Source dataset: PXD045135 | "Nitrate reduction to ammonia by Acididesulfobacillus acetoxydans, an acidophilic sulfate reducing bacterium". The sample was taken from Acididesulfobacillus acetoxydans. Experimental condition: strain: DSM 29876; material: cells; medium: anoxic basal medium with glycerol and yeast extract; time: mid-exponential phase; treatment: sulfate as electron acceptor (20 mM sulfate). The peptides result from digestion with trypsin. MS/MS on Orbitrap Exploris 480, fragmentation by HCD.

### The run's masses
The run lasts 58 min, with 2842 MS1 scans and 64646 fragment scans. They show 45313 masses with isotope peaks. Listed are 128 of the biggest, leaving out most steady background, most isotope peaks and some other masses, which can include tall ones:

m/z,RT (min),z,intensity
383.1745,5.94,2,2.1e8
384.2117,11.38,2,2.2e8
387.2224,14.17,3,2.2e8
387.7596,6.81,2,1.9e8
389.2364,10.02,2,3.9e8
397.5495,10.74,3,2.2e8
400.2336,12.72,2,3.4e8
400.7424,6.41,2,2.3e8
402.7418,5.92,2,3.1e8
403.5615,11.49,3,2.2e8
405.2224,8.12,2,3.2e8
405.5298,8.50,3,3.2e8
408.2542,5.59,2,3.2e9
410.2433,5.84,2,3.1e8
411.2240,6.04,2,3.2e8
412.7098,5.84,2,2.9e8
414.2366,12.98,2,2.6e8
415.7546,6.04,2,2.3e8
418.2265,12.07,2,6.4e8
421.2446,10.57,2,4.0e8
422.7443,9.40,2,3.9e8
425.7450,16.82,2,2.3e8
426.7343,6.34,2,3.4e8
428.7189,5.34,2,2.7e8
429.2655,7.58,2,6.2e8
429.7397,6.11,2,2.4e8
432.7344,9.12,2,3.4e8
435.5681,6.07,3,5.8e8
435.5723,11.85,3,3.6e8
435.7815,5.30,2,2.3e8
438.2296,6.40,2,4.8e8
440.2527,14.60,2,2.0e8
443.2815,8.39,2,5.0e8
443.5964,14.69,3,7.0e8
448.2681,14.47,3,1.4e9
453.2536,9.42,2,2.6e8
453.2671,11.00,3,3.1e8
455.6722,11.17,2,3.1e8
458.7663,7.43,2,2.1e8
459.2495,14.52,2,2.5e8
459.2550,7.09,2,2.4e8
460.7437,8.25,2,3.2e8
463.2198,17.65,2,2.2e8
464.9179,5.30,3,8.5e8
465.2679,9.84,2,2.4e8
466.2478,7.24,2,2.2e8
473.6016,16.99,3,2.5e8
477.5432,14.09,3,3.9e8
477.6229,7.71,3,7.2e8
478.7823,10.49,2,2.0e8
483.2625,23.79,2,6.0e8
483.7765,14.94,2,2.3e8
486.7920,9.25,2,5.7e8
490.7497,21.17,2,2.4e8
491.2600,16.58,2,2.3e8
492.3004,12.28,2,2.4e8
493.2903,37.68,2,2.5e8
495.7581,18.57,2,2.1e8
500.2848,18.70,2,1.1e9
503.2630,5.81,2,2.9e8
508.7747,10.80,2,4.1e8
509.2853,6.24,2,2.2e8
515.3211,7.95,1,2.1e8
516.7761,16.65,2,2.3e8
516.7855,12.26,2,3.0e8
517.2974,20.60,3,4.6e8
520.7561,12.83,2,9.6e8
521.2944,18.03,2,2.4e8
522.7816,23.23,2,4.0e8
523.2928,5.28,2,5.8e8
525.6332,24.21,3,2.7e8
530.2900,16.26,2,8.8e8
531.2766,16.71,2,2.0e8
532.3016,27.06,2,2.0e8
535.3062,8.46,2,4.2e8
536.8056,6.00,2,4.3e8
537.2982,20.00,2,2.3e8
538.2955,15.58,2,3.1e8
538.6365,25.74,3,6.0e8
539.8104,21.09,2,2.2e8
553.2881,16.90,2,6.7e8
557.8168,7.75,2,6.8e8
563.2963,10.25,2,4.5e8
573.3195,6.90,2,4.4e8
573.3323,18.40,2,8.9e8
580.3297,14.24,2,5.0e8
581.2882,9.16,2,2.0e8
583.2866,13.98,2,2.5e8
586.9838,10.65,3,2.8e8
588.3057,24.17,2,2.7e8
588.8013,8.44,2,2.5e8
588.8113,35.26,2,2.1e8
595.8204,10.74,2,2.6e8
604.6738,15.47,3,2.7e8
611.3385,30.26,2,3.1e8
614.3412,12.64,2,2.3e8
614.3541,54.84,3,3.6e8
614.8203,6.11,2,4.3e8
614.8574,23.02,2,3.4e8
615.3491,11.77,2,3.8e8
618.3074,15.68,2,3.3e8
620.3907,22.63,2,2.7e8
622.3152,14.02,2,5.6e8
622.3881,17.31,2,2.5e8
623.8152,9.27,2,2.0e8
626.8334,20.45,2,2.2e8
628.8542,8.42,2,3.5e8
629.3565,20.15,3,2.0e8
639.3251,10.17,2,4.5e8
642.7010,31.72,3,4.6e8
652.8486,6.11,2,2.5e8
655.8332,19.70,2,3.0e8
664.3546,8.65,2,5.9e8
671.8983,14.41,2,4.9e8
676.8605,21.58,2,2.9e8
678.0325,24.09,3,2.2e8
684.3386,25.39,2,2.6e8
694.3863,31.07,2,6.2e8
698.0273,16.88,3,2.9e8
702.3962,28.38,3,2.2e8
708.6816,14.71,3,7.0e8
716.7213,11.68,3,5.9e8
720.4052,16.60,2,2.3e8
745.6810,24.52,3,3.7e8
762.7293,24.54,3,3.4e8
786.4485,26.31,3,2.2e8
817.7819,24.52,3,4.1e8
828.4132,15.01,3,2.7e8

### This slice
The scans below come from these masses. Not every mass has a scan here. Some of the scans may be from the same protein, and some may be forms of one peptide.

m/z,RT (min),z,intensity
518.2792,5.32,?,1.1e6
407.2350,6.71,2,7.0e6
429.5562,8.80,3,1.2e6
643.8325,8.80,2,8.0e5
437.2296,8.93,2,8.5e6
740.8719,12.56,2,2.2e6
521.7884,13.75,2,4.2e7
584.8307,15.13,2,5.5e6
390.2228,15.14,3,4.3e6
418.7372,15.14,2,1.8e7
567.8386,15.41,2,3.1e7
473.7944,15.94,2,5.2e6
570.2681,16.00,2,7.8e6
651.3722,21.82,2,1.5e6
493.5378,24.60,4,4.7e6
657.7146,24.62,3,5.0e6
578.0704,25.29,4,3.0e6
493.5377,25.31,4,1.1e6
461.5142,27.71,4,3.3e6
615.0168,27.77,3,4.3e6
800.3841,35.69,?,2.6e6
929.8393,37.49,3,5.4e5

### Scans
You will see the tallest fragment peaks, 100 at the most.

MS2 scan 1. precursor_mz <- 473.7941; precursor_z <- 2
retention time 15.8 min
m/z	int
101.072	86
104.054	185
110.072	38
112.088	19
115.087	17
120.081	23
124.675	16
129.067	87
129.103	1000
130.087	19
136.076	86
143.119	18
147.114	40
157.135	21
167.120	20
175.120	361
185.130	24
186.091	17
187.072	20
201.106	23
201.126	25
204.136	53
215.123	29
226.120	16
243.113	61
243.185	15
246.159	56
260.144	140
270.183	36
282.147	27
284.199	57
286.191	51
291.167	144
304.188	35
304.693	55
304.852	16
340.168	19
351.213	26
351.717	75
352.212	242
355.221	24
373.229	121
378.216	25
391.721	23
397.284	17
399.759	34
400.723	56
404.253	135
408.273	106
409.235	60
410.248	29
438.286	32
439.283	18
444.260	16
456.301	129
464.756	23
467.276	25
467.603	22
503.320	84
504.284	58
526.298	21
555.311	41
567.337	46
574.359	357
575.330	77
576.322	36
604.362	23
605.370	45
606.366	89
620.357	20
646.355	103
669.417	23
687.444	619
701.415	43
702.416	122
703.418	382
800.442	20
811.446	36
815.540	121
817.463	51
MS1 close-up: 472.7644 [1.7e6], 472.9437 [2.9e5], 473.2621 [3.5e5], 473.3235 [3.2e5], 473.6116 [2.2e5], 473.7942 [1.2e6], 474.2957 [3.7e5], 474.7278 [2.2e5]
What each peak is:
- immonium M, 104.054
- y1-H2O, 129.103
- y1-NH3, 130.087
- y1, 147.114
- y2, 204.136
- b2, 260.144
- internal-IAV, 284.199
- y3, 291.167
- b3-H2O, 355.221
- b3, 373.229
- internal-IAVL, 397.284
- y8-NH3(2+), 399.759
- y4, 404.253
- y8(2+), 408.273
- y5, 503.320
- y6, 574.359
- y7, 687.444
- y8, 815.540
Best candidate: MKIAVLSGK (prob. 99%)
From: CobQ/CobB/MinD/ParA nucleotide binding domain protein (DEACI_4121, A0A8S0W5M2)

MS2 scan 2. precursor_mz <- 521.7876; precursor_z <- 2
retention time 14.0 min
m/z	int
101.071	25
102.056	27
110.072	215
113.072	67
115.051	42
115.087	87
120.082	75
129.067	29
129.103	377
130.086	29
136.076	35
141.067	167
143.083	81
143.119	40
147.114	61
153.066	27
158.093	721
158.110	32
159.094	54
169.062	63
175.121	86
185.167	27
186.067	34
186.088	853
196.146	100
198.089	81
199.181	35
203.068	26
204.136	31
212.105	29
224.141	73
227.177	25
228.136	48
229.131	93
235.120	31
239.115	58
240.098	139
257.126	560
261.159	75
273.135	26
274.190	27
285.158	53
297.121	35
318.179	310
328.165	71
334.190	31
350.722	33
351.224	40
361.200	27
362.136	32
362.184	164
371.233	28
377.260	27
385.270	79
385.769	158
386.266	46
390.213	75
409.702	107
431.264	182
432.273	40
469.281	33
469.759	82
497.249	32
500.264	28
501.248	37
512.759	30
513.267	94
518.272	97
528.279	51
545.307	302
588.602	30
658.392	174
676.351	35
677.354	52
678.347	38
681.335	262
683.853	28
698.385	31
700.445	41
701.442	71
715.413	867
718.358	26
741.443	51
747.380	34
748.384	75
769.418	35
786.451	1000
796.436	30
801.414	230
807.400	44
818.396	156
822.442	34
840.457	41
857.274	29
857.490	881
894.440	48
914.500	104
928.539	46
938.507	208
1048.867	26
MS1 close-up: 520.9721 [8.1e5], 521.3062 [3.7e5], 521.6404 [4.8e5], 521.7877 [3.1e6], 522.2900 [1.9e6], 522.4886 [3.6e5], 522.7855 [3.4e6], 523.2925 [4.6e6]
What each peak is:
- internal-AG-CO, 101.071
- internal-GG, 115.051
- internal-AA-CO, 115.087
- internal-AG, 129.067
- y1-H2O, 129.103
- y1-NH3, 130.086
- internal-AA, 143.083
- y1, 147.114
- a2, 158.093
- b2-NH3, 169.062
- b2, 186.088
- y2, 204.136
- internal-LN, 228.136
- a3, 229.131
- b3-H2O, 239.115
- b3-NH3, 240.098
- b3, 257.126
- y3, 261.159
- internal-GLN, 285.158
- y4, 318.179
- b4, 328.165
- y5, 431.264
- y6-NH3, 528.279
- y6, 545.307
- y7, 658.392
- y8-NH3, 698.385
- y8, 715.413
- y9-NH3, 769.418
- y9, 786.451
- y10-NH3, 840.457
- y10, 857.490
Best candidate: NAAAGLNLGGGK (prob. 99%)
From: Leucine dehydrogenase (DEACI_2530, A0A8S0WGR4)

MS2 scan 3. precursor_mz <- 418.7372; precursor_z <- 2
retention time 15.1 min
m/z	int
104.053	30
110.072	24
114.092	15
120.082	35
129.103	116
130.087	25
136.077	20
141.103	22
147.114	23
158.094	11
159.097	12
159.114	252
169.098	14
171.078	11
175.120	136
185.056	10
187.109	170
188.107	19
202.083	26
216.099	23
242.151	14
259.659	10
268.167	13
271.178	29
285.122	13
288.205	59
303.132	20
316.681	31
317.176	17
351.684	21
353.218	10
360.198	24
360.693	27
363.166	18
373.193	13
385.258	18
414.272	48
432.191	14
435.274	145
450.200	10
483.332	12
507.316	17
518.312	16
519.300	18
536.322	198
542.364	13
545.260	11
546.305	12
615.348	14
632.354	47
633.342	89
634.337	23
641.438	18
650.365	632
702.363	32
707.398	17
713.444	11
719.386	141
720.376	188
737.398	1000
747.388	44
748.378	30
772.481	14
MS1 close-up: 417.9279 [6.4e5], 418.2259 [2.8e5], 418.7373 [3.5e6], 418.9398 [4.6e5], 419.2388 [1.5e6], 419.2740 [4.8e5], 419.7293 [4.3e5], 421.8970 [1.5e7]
What each peak is:
- immonium F, 120.082
- y1-NH3, 158.094
- a2, 159.114
- b2-H2O, 169.098
- y1, 175.120
- b2, 187.109
- internal-SN, 202.083
- internal-NT, 216.099
- y4-H2O(2+), 259.659
- y2-NH3, 271.178
- internal-SNT-H2O, 285.122
- y2, 288.205
- internal-SNT, 303.132
- y5-H2O(2+), 316.681
- y5-NH3(2+), 317.176
- y6-H2O(2+), 360.198
- y6-NH3(2+), 360.693
- internal-NTF, 363.166
- y3, 435.274
- internal-SNTF, 450.200
- y4-H2O, 518.312
- y4-NH3, 519.300
- y4, 536.322
- y5-H2O, 632.354
- y5-NH3, 633.342
- y5, 650.365
- y6-H2O, 719.386
- y6-NH3, 720.376
- y6, 737.398
Best candidate: VSNTFLR (prob. 99%)
From: Leucine dehydrogenase (DEACI_2530, A0A8S0WGR4)
Looks chimeric with: KLGALMVKPGLK (3+, m/z 418.94): y1 147.114, y4 414.272, b5 483.332, y6 641.438, b7 713.444, y7 772.481

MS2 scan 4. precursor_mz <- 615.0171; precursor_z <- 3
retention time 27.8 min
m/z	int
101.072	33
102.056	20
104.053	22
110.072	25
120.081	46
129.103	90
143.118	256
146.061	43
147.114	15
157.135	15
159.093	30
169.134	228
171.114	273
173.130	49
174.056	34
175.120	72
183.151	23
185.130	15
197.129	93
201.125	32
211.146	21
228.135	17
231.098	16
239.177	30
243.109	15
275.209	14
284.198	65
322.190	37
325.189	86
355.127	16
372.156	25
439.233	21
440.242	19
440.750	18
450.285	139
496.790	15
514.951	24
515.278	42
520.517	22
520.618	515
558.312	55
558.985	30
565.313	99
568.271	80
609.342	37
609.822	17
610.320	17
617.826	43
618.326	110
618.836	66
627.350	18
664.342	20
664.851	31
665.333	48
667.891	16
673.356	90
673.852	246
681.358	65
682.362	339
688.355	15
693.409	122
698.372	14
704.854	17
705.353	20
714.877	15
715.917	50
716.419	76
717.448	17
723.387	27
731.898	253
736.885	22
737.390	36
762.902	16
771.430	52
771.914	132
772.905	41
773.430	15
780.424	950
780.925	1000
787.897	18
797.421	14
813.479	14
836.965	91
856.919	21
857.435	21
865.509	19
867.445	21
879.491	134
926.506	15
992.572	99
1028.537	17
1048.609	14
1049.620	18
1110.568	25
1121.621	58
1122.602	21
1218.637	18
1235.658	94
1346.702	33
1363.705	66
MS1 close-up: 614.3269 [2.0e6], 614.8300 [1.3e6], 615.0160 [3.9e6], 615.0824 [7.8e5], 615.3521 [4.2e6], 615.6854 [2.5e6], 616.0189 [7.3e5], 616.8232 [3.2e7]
What each peak is:
- immonium Q, 101.072
- immonium E, 102.056
- immonium F, 120.081
- a2, 143.118
- immonium W, 159.093
- internal-PV-CO, 169.134
- b2, 171.114
- y1, 175.120
- internal-LP-CO, 183.151
- internal-PV, 197.129
- internal-LP, 211.146
- internal-VQ, 228.135
- internal-QN, 243.109
- b3, 284.198
- y2, 322.190
- internal-PVQ, 325.189
- internal-PVQN, 439.233
- y3, 450.285
- y7(2+), 496.790
- y12(3+), 520.618
- y13(3+), 558.312
- y4, 565.313
- parent-NH3(3+), 609.342
- y9-NH3(2+), 609.822
- y9-NH3(2+) isotope, 610.320
- y9(2+), 618.326
- y10-H2O(2+), 673.356
- y10-NH3(2+), 673.852
- internal-PVQNEL, 681.358
- y10(2+), 682.362
- y5, 693.409
- y11-NH3(2+), 723.387
- y11(2+), 731.898
- y12-NH3(2+), 771.914
- y12(2+), 780.424
- y12(2+) isotope, 780.925
- y13(2+), 836.965
- y6, 879.491
- y7, 992.572
- y8, 1121.621
- y9-NH3, 1218.637
- y9, 1235.658
- y10-NH3, 1346.702
- y10, 1363.705
Best candidate: GLLPVQNELWKDKFR (prob. 99%)
From: CobQ/CobB/MinD/ParA nucleotide binding domain protein (DEACI_4121, A0A8S0W5M2)

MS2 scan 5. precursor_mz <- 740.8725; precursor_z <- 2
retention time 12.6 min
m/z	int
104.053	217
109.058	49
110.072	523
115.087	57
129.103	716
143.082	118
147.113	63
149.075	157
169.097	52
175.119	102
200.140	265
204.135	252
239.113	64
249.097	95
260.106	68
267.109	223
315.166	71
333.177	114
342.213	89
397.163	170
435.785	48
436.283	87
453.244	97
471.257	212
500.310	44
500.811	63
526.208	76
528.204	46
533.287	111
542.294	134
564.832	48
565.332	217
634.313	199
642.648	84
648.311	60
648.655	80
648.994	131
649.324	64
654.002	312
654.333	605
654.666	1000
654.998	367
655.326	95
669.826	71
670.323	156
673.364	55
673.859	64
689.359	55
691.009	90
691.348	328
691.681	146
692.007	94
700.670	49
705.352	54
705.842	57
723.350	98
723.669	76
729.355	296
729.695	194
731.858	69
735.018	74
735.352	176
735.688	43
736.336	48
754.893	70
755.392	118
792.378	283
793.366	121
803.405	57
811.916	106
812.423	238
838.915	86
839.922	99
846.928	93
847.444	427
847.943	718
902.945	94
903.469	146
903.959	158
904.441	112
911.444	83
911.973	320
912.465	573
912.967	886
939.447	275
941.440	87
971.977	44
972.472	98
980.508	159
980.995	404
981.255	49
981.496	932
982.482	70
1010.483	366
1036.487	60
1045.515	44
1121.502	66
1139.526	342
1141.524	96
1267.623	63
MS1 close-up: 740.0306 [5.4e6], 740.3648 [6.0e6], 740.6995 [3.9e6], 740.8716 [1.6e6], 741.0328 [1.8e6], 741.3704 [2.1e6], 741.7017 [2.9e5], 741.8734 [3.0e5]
What each peak is:
- a2, 115.087
- y1-H2O, 129.103
- b2, 143.082
- y1, 147.113
- y2, 204.135
- y3-H2O, 315.166
- y3, 333.177
- b4, 342.213
- b5-H2O, 453.244
- b5, 471.257
- y5, 533.287
- b6, 542.294
- y12(2+), 634.313
- y6, 648.311
- y13(2+), 669.826
- b7, 689.359
- y14(2+), 705.352
- b8-NH3, 729.355
- parent-H2O(2+), 731.858
- y7, 735.352
- y8, 792.378
- y9, 939.447
- y10, 1010.483
- y11-H2O, 1121.502
- y11, 1139.526
- y12, 1267.623
Best candidate: AAAKEAFGSDSLEGK (prob. 99%)
From: Leucine dehydrogenase (DEACI_2530, A0A8S0WGR4)

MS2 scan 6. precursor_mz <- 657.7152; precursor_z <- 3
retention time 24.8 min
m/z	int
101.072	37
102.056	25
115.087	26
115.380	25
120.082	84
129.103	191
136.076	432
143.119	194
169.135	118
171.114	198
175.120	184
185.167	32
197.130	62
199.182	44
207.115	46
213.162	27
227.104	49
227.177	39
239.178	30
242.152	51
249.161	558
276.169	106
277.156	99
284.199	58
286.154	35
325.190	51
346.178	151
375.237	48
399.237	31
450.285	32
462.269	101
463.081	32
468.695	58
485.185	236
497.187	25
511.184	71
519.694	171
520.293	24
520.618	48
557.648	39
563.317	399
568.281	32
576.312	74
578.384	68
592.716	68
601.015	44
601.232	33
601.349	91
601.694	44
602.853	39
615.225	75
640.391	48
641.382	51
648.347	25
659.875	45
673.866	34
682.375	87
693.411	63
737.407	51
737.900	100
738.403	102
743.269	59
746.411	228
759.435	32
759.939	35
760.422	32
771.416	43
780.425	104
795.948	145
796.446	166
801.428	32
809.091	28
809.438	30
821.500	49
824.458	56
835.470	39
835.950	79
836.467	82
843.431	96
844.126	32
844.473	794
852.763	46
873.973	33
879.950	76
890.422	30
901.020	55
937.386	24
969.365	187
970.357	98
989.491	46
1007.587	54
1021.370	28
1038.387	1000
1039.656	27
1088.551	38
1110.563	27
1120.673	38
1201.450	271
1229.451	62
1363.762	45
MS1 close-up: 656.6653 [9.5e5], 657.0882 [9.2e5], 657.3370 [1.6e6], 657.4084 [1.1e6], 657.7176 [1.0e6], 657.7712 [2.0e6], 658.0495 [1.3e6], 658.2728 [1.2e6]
Compared with scan 4, this peptide measures about 128.09 Da heavier. Shared peaks include that scan's b2 and b3. Moved by the same mass: that scan's y2 to 450.285 (y3 here), y3 to 578.384 (y4 here), y4 to 693.411 (y5 here), y5 to 821.500 (y6 here), y6 to 1007.587 (y7 here).
What each peak is:
- immonium Q, 101.072
- immonium E, 102.056
- immonium F, 120.082
- y1-H2O, 129.103
- a2, 143.119
- b2, 171.114
- b3, 284.199
- internal-PVQ, 325.190
- y3, 450.285
- y13(3+), 563.317
- internal-PVQNE, 568.281
- y4, 578.384
- y14(3+), 601.015
- y14(3+) isotope, 601.349
- y10-NH3(2+), 673.866
- y10(2+), 682.375
- y5, 693.411
- y11-H2O(2+), 737.407
- y11-NH3(2+), 737.900
- y11-NH3(2+) isotope, 738.403
- y11(2+), 746.411
- y12(2+), 795.948
- y12(2+) isotope, 796.446
- y6, 821.500
- y13-H2O(2+), 835.470
- y13-NH3(2+), 835.950
- y13(2+), 844.473
- y14(2+), 901.020
- y7, 1007.587
- y8, 1120.673
- y10, 1363.762
Best candidate: GLLPVQNELWKDKFRK (prob. 99%)
From: CobQ/CobB/MinD/ParA nucleotide binding domain protein (DEACI_4121, A0A8S0W5M2)

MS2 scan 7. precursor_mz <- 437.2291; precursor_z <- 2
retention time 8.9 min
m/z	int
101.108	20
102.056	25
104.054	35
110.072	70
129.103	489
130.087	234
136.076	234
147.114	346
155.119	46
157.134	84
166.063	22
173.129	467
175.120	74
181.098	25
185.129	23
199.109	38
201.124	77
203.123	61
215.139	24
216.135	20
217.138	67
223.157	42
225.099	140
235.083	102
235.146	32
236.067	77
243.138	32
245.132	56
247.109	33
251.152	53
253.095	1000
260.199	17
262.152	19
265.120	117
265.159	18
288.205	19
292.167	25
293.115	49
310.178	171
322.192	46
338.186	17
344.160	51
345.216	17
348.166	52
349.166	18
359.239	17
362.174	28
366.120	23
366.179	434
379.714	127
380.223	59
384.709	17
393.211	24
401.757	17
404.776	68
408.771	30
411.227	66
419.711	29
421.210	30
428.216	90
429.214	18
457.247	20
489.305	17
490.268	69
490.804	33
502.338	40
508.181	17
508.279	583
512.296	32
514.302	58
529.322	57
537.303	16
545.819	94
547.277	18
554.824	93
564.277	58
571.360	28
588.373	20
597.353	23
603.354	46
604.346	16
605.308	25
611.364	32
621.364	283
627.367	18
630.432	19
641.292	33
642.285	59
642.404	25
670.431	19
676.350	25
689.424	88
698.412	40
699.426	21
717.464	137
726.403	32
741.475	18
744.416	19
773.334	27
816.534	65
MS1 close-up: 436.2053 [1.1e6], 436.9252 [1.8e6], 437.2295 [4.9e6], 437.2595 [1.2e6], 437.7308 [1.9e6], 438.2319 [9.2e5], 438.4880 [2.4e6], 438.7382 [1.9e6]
What each peak is:
- immonium K, 101.108
- immonium H, 110.072
- y1-H2O, 129.103
- y1-NH3, 130.087
- immonium Y, 136.076
- y1, 147.114
- internal-PT-H2O, 181.098
- internal-PT, 199.109
- internal-HI-CO, 223.157
- a2, 225.099
- b2-H2O, 235.083
- internal-TY-H2O, 247.109
- internal-HI, 251.152
- b2, 253.095
- internal-TY, 265.120
- y2-H2O, 292.167
- y2, 310.178
- a3, 338.186
- internal-PTY-H2O, 344.160
- b3-H2O, 348.166
- internal-PTY, 362.174
- b3, 366.179
- y6(2+), 379.714
- y3-H2O, 393.211
- y3, 411.227
- y4-H2O, 490.268
- y4, 508.279
- b5, 564.277
- y5-H2O, 603.354
- y5, 621.364
Best candidate: DHIPTYK (prob. 99%)
From: Leucine dehydrogenase (DEACI_2530, A0A8S0WGR4)
Looks chimeric with: SLEYVSKNKIK (3+, m/z 436.92): b2 201.124, y2 260.199, y4 502.338, y5 630.432, y6 717.464, y7 816.534

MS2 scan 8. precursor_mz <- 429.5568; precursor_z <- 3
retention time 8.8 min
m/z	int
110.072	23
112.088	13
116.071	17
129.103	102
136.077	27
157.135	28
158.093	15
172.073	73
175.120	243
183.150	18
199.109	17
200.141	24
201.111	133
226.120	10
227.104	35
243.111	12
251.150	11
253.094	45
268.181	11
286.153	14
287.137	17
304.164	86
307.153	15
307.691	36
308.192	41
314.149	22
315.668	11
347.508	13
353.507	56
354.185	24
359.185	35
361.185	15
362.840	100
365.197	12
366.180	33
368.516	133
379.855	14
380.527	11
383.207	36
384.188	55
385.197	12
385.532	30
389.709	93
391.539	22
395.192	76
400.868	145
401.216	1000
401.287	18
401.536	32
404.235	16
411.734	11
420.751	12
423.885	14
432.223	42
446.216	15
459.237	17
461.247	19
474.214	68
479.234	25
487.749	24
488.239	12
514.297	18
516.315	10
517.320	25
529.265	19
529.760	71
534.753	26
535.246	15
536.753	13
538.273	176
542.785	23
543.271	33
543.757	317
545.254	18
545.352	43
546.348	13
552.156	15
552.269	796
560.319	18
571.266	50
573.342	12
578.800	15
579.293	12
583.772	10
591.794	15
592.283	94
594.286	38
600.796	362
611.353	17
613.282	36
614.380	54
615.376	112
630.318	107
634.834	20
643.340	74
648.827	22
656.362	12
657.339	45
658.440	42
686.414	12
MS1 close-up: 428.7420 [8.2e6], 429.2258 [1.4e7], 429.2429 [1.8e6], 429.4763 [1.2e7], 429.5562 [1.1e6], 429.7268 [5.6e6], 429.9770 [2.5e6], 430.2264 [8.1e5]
Compared with scan 7, this peptide measures about 413.20 Da heavier. Shared peaks include that scan's b2 and b3. Shifted by that mass: that scan's y1 to 560.319 (y5 here).
What each peak is:
- immonium H, 110.072
- immonium R-NH3, 112.088
- immonium Y, 136.077
- y1-NH3, 158.093
- y1, 175.120
- b2, 253.094
- y3, 361.185
- b3, 366.180
- parent-NH3(3+), 423.885
- y4, 432.223
- y8(2+), 461.247
- y5, 560.319
Best candidate: DHIPTYKAADR (prob. 90%)
From: Leucine dehydrogenase (DEACI_2530, A0A8S0WGR4)

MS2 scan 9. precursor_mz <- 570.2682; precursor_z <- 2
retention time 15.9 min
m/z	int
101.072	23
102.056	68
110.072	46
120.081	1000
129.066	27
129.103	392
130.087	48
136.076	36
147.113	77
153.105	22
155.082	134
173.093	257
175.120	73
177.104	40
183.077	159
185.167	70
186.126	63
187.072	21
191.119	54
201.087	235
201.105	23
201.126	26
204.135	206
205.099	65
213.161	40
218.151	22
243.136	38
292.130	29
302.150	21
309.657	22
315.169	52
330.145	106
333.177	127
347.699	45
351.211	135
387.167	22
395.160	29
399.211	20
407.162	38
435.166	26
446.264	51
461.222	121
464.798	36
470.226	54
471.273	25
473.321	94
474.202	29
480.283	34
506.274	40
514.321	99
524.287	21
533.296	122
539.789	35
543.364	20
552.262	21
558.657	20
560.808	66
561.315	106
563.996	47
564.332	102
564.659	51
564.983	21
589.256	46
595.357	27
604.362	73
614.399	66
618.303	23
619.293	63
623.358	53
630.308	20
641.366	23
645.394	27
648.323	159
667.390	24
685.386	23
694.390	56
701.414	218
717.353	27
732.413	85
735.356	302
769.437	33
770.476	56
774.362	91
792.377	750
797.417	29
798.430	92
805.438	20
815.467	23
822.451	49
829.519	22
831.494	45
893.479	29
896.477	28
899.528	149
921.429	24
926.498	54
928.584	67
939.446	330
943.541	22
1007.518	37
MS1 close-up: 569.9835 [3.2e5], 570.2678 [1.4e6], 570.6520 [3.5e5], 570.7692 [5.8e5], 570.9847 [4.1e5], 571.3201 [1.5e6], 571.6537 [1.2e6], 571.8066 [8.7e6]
Compared with scan 5, this peptide measures about 341.21 Da lighter. Recurring here: that scan's y1, y2, y3, y5, y6, y7, y8 and y9. Shifted by that mass: that scan's b6 to 201.087 (b2 here).
What each peak is:
- a1, 102.056
- immonium F, 120.081
- y1-H2O, 129.103
- y1-NH3, 130.087
- y1, 147.113
- a2, 173.093
- internal-FG-CO, 177.104
- b2-H2O, 183.077
- y2-H2O, 186.126
- internal-EG, 187.072
- b2, 201.087
- internal-SL, 201.126
- y2, 204.135
- internal-FG, 205.099
- internal-LE, 243.136
- internal-FGS, 292.130
- y3-H2O, 315.169
- b3-H2O, 330.145
- y3, 333.177
- b4-H2O, 387.167
- y4, 446.264
- y9-H2O(2+), 461.222
- y9(2+), 470.226
- b5-H2O, 474.202
- y5, 533.296
- y6-H2O, 630.308
- y6, 648.323
- y7, 735.356
- y8-H2O, 774.362
- y8, 792.377
- y9-H2O, 921.429
- y9, 939.446
Best candidate: EAFGSDSLEGK (prob. 99%)
From: Leucine dehydrogenase (DEACI_2530, A0A8S0WGR4)

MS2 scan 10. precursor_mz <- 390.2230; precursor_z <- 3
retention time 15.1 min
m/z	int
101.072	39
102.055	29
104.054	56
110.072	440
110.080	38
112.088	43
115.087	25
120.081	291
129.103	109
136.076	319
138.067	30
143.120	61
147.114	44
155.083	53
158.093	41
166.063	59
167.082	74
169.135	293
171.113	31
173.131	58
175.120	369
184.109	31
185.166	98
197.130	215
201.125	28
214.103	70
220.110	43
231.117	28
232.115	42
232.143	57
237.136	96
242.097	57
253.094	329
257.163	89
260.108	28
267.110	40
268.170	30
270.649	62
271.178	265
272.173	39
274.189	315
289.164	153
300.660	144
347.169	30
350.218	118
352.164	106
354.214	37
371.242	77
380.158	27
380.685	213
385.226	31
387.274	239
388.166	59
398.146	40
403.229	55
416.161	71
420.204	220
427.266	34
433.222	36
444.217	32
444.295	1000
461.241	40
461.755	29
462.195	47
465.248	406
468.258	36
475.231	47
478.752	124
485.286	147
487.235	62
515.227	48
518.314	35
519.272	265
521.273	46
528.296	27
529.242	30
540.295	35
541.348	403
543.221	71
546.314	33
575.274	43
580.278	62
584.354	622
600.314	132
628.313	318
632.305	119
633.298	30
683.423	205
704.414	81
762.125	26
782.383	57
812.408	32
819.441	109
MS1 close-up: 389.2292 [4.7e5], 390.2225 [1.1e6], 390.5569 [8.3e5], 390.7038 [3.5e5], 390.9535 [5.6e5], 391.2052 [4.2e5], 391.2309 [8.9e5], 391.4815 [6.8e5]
What each peak is:
- immonium H, 110.072
- immonium R-NH3, 112.088
- immonium Y, 136.076
- internal-GL-CO, 143.120
- internal-PG, 155.083
- y1-NH3, 158.093
- internal-GL, 171.113
- y1, 175.120
- a2, 185.166
- internal-VH, 237.136
- internal-HD, 253.094
- y2-NH3, 257.163
- y5(2+), 271.178
- y2, 274.189
- b3, 350.218
- internal-VHD, 352.164
- y3, 387.274
- internal-HDY, 416.161
- y4-NH3, 427.266
- y4, 444.295
- b4, 465.248
- y8(2+), 478.752
- internal-VHDY, 515.227
- y5, 541.348
- a5, 600.314
- b5, 628.313
- y6, 704.414
- b7, 782.383
- y7, 819.441
Best candidate: IVHDYPGLVR (prob. 99%)
From: N-acetylglucosamine-6-phosphate deacetylase (DEACI_2009, A0A8S0W901)

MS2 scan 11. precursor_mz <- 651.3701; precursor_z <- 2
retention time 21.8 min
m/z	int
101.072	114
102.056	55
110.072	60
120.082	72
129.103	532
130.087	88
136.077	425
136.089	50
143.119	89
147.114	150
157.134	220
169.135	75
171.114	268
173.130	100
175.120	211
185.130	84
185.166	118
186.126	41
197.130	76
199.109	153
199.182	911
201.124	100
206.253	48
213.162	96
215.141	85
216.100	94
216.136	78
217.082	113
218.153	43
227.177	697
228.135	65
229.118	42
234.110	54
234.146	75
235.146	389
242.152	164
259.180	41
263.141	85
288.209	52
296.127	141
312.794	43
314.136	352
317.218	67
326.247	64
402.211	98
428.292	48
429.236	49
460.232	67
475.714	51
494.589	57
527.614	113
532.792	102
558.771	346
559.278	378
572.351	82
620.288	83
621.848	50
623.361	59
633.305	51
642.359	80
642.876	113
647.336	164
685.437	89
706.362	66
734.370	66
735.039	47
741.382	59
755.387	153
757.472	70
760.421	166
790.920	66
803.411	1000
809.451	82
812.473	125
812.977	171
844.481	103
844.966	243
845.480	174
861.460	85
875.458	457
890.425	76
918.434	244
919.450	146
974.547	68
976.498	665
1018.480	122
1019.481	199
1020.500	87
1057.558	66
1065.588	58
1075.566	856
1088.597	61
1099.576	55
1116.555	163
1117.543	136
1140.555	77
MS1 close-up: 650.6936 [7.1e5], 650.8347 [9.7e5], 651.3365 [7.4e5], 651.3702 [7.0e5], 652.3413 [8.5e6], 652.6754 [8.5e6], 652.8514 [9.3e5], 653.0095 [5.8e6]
What each peak is:
- immonium E, 102.056
- y1-H2O, 129.103
- y1-NH3, 130.087
- y1, 147.114
- a2, 199.182
- b2, 227.177
- y3, 317.218
- b3, 326.247
- y4-NH3, 429.236
- parent-H2O(2+), 642.359
- y6, 647.336
- y7, 760.421
- y8, 875.458
- y9, 976.498
- y10-H2O, 1057.558
- y10, 1075.566
Best candidate: LIVTDINSEAVK (prob. 99%)
From: Leucine dehydrogenase (DEACI_2530, A0A8S0WGR4)

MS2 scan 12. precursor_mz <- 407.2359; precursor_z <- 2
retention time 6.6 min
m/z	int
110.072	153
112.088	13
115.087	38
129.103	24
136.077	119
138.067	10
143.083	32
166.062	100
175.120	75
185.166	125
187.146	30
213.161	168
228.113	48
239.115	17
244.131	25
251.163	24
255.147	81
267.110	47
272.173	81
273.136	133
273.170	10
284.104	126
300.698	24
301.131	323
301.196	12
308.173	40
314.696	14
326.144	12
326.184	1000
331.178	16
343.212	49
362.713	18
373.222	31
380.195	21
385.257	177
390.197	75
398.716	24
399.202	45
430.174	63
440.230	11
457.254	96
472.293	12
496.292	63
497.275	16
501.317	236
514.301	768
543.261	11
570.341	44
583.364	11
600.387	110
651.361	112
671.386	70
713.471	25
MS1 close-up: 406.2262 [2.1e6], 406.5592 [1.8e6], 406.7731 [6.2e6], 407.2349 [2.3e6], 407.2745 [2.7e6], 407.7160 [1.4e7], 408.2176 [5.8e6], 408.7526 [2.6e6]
What each peak is:
- immonium R-NH3, 112.088
- a2, 115.087
- b2, 143.083
- y1, 175.120
- b3, 244.131
- y3-NH3, 326.184
- y3, 343.212
- y7-H2O(2+), 362.713
- y4-NH3, 440.230
- y4, 457.254
- y5, 570.341
- y6, 671.386
Best candidate: AATLNPAR (prob. 95%)
From: N-acetylglucosamine-6-phosphate deacetylase (DEACI_2009, A0A8S0W901)

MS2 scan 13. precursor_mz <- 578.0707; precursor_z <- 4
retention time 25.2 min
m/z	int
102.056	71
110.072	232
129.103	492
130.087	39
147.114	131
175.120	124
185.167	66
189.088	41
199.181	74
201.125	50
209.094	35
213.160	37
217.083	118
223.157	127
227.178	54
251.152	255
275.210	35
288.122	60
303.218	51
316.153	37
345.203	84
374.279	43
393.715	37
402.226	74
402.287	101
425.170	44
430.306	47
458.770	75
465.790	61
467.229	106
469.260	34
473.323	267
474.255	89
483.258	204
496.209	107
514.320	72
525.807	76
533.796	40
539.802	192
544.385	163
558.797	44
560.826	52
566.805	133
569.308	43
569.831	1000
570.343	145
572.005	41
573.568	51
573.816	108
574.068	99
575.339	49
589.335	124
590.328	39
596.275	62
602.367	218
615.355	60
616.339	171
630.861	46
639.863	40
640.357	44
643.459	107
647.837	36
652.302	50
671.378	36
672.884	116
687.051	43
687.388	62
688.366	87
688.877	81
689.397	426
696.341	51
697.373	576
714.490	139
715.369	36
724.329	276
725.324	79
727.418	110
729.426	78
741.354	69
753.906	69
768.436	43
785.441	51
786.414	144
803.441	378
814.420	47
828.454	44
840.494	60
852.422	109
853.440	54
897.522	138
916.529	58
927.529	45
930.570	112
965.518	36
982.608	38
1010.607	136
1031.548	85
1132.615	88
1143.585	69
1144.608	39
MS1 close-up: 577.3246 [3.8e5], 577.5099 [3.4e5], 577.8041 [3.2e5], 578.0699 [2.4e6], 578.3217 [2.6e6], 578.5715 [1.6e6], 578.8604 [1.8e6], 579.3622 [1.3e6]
What each peak is:
- immonium E, 102.056
- immonium H, 110.072
- y1, 175.120
- internal-IV-CO, 185.167
- internal-TD-CO, 189.088
- internal-LI-CO, 199.181
- internal-VT, 201.125
- internal-IV, 213.160
- internal-TD, 217.083
- a2, 223.157
- internal-LI, 227.178
- b2, 251.152
- internal-SEA, 288.122
- y2, 303.218
- internal-VTD, 316.153
- y6(2+), 345.203
- y7-NH3(2+), 393.715
- y7(2+), 402.226
- y3, 402.287
- y8(2+), 458.770
- b4, 467.229
- y4, 473.323
- b9-H2O(2+), 474.255
- b9(2+), 483.258
- b10(2+), 539.802
- y10(2+), 566.805
- y16(3+), 572.005
- parent-H2O(4+), 573.568
- parent-NH3(4+), 573.816
- parent-NH3(4+) isotope, 574.068
- b11(2+), 589.335
- b5, 596.275
- y5, 602.367
- y11(2+), 616.339
- b12-H2O(2+), 630.861
- b12(2+), 639.863
- y6-H2O, 671.378
- y12(2+), 672.884
- y19(3+), 687.051
- y19(3+) isotope, 687.388
- b13-H2O(2+), 688.366
- y6, 689.397
- a7, 696.341
- b13(2+), 697.373
- b7, 724.329
- y13(2+), 729.426
- b14(2+), 753.906
- y7-H2O, 785.441
- y7-NH3, 786.414
- y7, 803.441
- b8, 852.422
- y8, 916.529
- b9, 965.518
- y9, 1031.548
- y10, 1132.615
Best candidate: HLTDEGAKLIVTDINSEAVKR (prob. 99%)
From: Leucine dehydrogenase (DEACI_2530, A0A8S0WGR4)

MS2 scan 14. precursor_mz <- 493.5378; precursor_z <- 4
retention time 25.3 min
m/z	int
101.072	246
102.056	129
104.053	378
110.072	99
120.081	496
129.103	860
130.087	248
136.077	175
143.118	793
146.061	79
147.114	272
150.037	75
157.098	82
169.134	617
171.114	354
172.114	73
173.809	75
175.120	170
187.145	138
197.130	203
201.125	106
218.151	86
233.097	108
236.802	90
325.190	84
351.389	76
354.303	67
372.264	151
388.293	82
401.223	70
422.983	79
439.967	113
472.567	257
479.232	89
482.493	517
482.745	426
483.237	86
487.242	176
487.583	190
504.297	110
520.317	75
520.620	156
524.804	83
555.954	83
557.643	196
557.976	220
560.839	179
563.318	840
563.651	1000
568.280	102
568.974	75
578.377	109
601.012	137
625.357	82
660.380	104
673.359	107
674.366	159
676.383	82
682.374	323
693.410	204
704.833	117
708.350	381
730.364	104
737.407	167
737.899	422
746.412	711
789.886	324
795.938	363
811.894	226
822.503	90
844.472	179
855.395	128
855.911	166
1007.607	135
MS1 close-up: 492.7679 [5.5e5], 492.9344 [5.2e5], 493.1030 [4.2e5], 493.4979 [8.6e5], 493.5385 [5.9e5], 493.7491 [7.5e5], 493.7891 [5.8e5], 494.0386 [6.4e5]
The same neutral mass as scan 6, at another charge. Shared peaks include that scan's y4, y5, y10(2+), y11(2+), y12(2+), y13(2+), y13(3+) and y14(3+).
What each peak is:
- immonium Q, 101.072
- immonium E, 102.056
- immonium F, 120.081
- y1-H2O, 129.103
- y1-NH3, 130.087
- a2, 143.118
- y1, 147.114
- b2, 171.114
- internal-PVQ, 325.190
- y7(2+), 504.297
- y8(2+), 560.839
- y13(3+), 563.318
- y13(3+) isotope, 563.651
- internal-PVQNE, 568.280
- y4, 578.377
- y14(3+), 601.012
- y9(2+), 625.357
- y5-NH3, 676.383
- y10(2+), 682.374
- y5, 693.410
- y11-H2O(2+), 737.407
- y11-NH3(2+), 737.899
- y11(2+), 746.412
- y12(2+), 795.938
- y13(2+), 844.472
Best candidate: GLLPVQNELWKDKFRK (prob. 99%)
From: CobQ/CobB/MinD/ParA nucleotide binding domain protein (DEACI_4121, A0A8S0W5M2)

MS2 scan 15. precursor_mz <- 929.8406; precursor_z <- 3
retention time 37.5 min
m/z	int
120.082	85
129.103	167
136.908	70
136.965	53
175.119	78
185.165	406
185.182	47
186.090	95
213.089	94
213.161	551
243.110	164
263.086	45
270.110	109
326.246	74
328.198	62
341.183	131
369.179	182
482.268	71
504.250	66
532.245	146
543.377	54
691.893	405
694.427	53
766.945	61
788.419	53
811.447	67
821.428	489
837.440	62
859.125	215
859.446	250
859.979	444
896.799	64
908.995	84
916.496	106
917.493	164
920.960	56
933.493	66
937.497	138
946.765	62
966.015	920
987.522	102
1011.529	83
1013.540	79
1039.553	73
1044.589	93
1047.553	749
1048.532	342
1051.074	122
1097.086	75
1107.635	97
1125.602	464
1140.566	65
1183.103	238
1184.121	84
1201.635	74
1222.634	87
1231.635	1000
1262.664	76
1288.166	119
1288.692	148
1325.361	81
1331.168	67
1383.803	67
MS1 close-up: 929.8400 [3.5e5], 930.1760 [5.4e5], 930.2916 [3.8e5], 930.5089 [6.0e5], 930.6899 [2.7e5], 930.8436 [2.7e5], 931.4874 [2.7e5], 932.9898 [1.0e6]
What each peak is:
- immonium F, 120.082
- y1, 175.119
- a2, 185.165
- internal-PD, 213.089
- b2, 213.161
- internal-PDG, 270.110
- b3, 326.246
- internal-PDGV, 369.179
- internal-PDGVY, 532.245
- y4, 543.377
- b7, 694.427
- y13(2+), 766.945
- y22(3+), 821.428
- y23(3+), 859.125
- y15(2+), 859.979
- y16(2+), 917.493
- y17(2+), 966.015
- y18(2+), 1047.553
- y19(2+), 1097.086
- y20(2+), 1125.602
- y21(2+), 1183.103
- y22-H2O(2+), 1222.634
- y22(2+), 1231.635
- y23(2+), 1288.166
Best candidate: LVLPDGVYPDGEVWFSGGKIDRVLR (prob. 99%)
From: N-acetylglucosamine-6-phosphate deacetylase (DEACI_2009, A0A8S0W901)

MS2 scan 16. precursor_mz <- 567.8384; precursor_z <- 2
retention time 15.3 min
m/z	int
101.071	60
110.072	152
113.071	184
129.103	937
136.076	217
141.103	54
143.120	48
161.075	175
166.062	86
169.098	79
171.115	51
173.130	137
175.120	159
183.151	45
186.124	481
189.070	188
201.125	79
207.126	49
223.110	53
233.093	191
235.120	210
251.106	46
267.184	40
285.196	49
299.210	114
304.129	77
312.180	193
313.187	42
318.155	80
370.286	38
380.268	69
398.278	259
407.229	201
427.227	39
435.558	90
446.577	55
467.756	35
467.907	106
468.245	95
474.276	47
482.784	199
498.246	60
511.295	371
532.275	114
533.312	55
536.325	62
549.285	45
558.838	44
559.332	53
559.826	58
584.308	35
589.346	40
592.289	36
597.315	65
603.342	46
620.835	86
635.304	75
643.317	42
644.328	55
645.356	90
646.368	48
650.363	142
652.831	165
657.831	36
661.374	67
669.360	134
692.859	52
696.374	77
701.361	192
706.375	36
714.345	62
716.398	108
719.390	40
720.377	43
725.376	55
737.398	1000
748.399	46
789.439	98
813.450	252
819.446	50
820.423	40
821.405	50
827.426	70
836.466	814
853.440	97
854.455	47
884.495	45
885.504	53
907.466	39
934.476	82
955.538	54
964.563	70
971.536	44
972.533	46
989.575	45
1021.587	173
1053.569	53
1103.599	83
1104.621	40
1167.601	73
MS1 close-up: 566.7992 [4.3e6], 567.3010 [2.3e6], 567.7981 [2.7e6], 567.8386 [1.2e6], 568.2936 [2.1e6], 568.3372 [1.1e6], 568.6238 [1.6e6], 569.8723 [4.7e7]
Relative to scan 3, this peptide measures about 298.20 Da heavier. Recurring here: that scan's y1, y4, y5 and y6.
What each peak is:
- a2, 143.120
- b2, 171.115
- y1, 175.120
- internal-GKV, 285.196
- b3, 299.210
- a4, 370.286
- b4-H2O, 380.268
- b4, 398.278
- y8-NH3(2+), 474.276
- y8(2+), 482.784
- y9(2+), 511.295
- y4, 536.325
- parent-H2O(2+), 558.838
- y5, 650.363
- y6-H2O, 719.390
- y6-NH3, 720.377
- y6, 737.398
- y7-NH3, 819.446
- y7, 836.466
- y8, 964.563
- y9, 1021.587
Best candidate: IGKVSNTFLR (prob. 99%)
From: Leucine dehydrogenase (DEACI_2530, A0A8S0WGR4)
Looks chimeric with: YSAPALGEAAGK (2+, m/z 567.80): b2 251.106, y6 532.275, y7 645.356, y8 716.398, y9 813.450

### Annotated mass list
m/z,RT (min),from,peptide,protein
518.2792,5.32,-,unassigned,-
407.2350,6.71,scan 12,AATLNPAR,N-acetylglucosamine-6-phosphate deacetylase (A0A8S0W901)
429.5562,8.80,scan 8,DHIPTYKAADR,Leucine dehydrogenase (A0A8S0WGR4)
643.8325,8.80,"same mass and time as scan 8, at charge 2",DHIPTYKAADR,Leucine dehydrogenase (A0A8S0WGR4)
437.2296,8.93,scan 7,DHIPTYK,Leucine dehydrogenase (A0A8S0WGR4)
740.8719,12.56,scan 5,AAAKEAFGSDSLEGK,Leucine dehydrogenase (A0A8S0WGR4)
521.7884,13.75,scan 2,NAAAGLNLGGGK,Leucine dehydrogenase (A0A8S0WGR4)
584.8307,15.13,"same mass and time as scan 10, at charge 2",IVHDYPGLVR,N-acetylglucosamine-6-phosphate deacetylase (A0A8S0W901)
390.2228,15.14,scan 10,IVHDYPGLVR,N-acetylglucosamine-6-phosphate deacetylase (A0A8S0W901)
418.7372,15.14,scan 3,VSNTFLR,Leucine dehydrogenase (A0A8S0WGR4)
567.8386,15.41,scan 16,IGKVSNTFLR,Leucine dehydrogenase (A0A8S0WGR4)
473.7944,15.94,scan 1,MKIAVLSGK,CobQ/CobB/MinD/ParA nucleotide binding domain protein (A0A8S0W5M2)
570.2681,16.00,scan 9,EAFGSDSLEGK,Leucine dehydrogenase (A0A8S0WGR4)
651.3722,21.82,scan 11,LIVTDINSEAVK,Leucine dehydrogenase (A0A8S0WGR4)
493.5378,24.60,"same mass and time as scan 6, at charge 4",GLLPVQNELWKDKFRK,CobQ/CobB/MinD/ParA nucleotide binding domain protein (A0A8S0W5M2)
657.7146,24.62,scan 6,GLLPVQNELWKDKFRK,CobQ/CobB/MinD/ParA nucleotide binding domain protein (A0A8S0W5M2)
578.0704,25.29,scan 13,HLTDEGAKLIVTDINSEAVKR,Leucine dehydrogenase (A0A8S0WGR4)
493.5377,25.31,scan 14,GLLPVQNELWKDKFRK,CobQ/CobB/MinD/ParA nucleotide binding domain protein (A0A8S0W5M2)
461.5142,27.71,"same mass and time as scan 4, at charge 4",GLLPVQNELWKDKFR,CobQ/CobB/MinD/ParA nucleotide binding domain protein (A0A8S0W5M2)
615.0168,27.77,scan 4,GLLPVQNELWKDKFR,CobQ/CobB/MinD/ParA nucleotide binding domain protein (A0A8S0W5M2)
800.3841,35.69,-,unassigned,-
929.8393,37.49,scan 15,LVLPDGVYPDGEVWFSGGKIDRVLR,N-acetylglucosamine-6-phosphate deacetylase (A0A8S0W901)

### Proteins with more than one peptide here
- Scans 1, 4, 6 and 14: 3 peptides of CobQ/CobB/MinD/ParA nucleotide binding domain protein (DEACI_4121, A0A8S0W5M2). These scans cover residues 1-9 and 249-264 of its 274 residues.
- Scans 2, 3, 5, 7, 8, 9, 11, 13 and 16: 9 peptides of Leucine dehydrogenase (DEACI_2530, A0A8S0WGR4). These scans cover residues 69-80, 160-174, 191-211, 327-337 and 346-355 of its 355 residues.
- Scans 10, 12 and 15: 3 peptides of N-acetylglucosamine-6-phosphate deacetylase (DEACI_2009, A0A8S0W901). These scans cover residues 11-35, 181-190 and 358-365 of its 405 residues.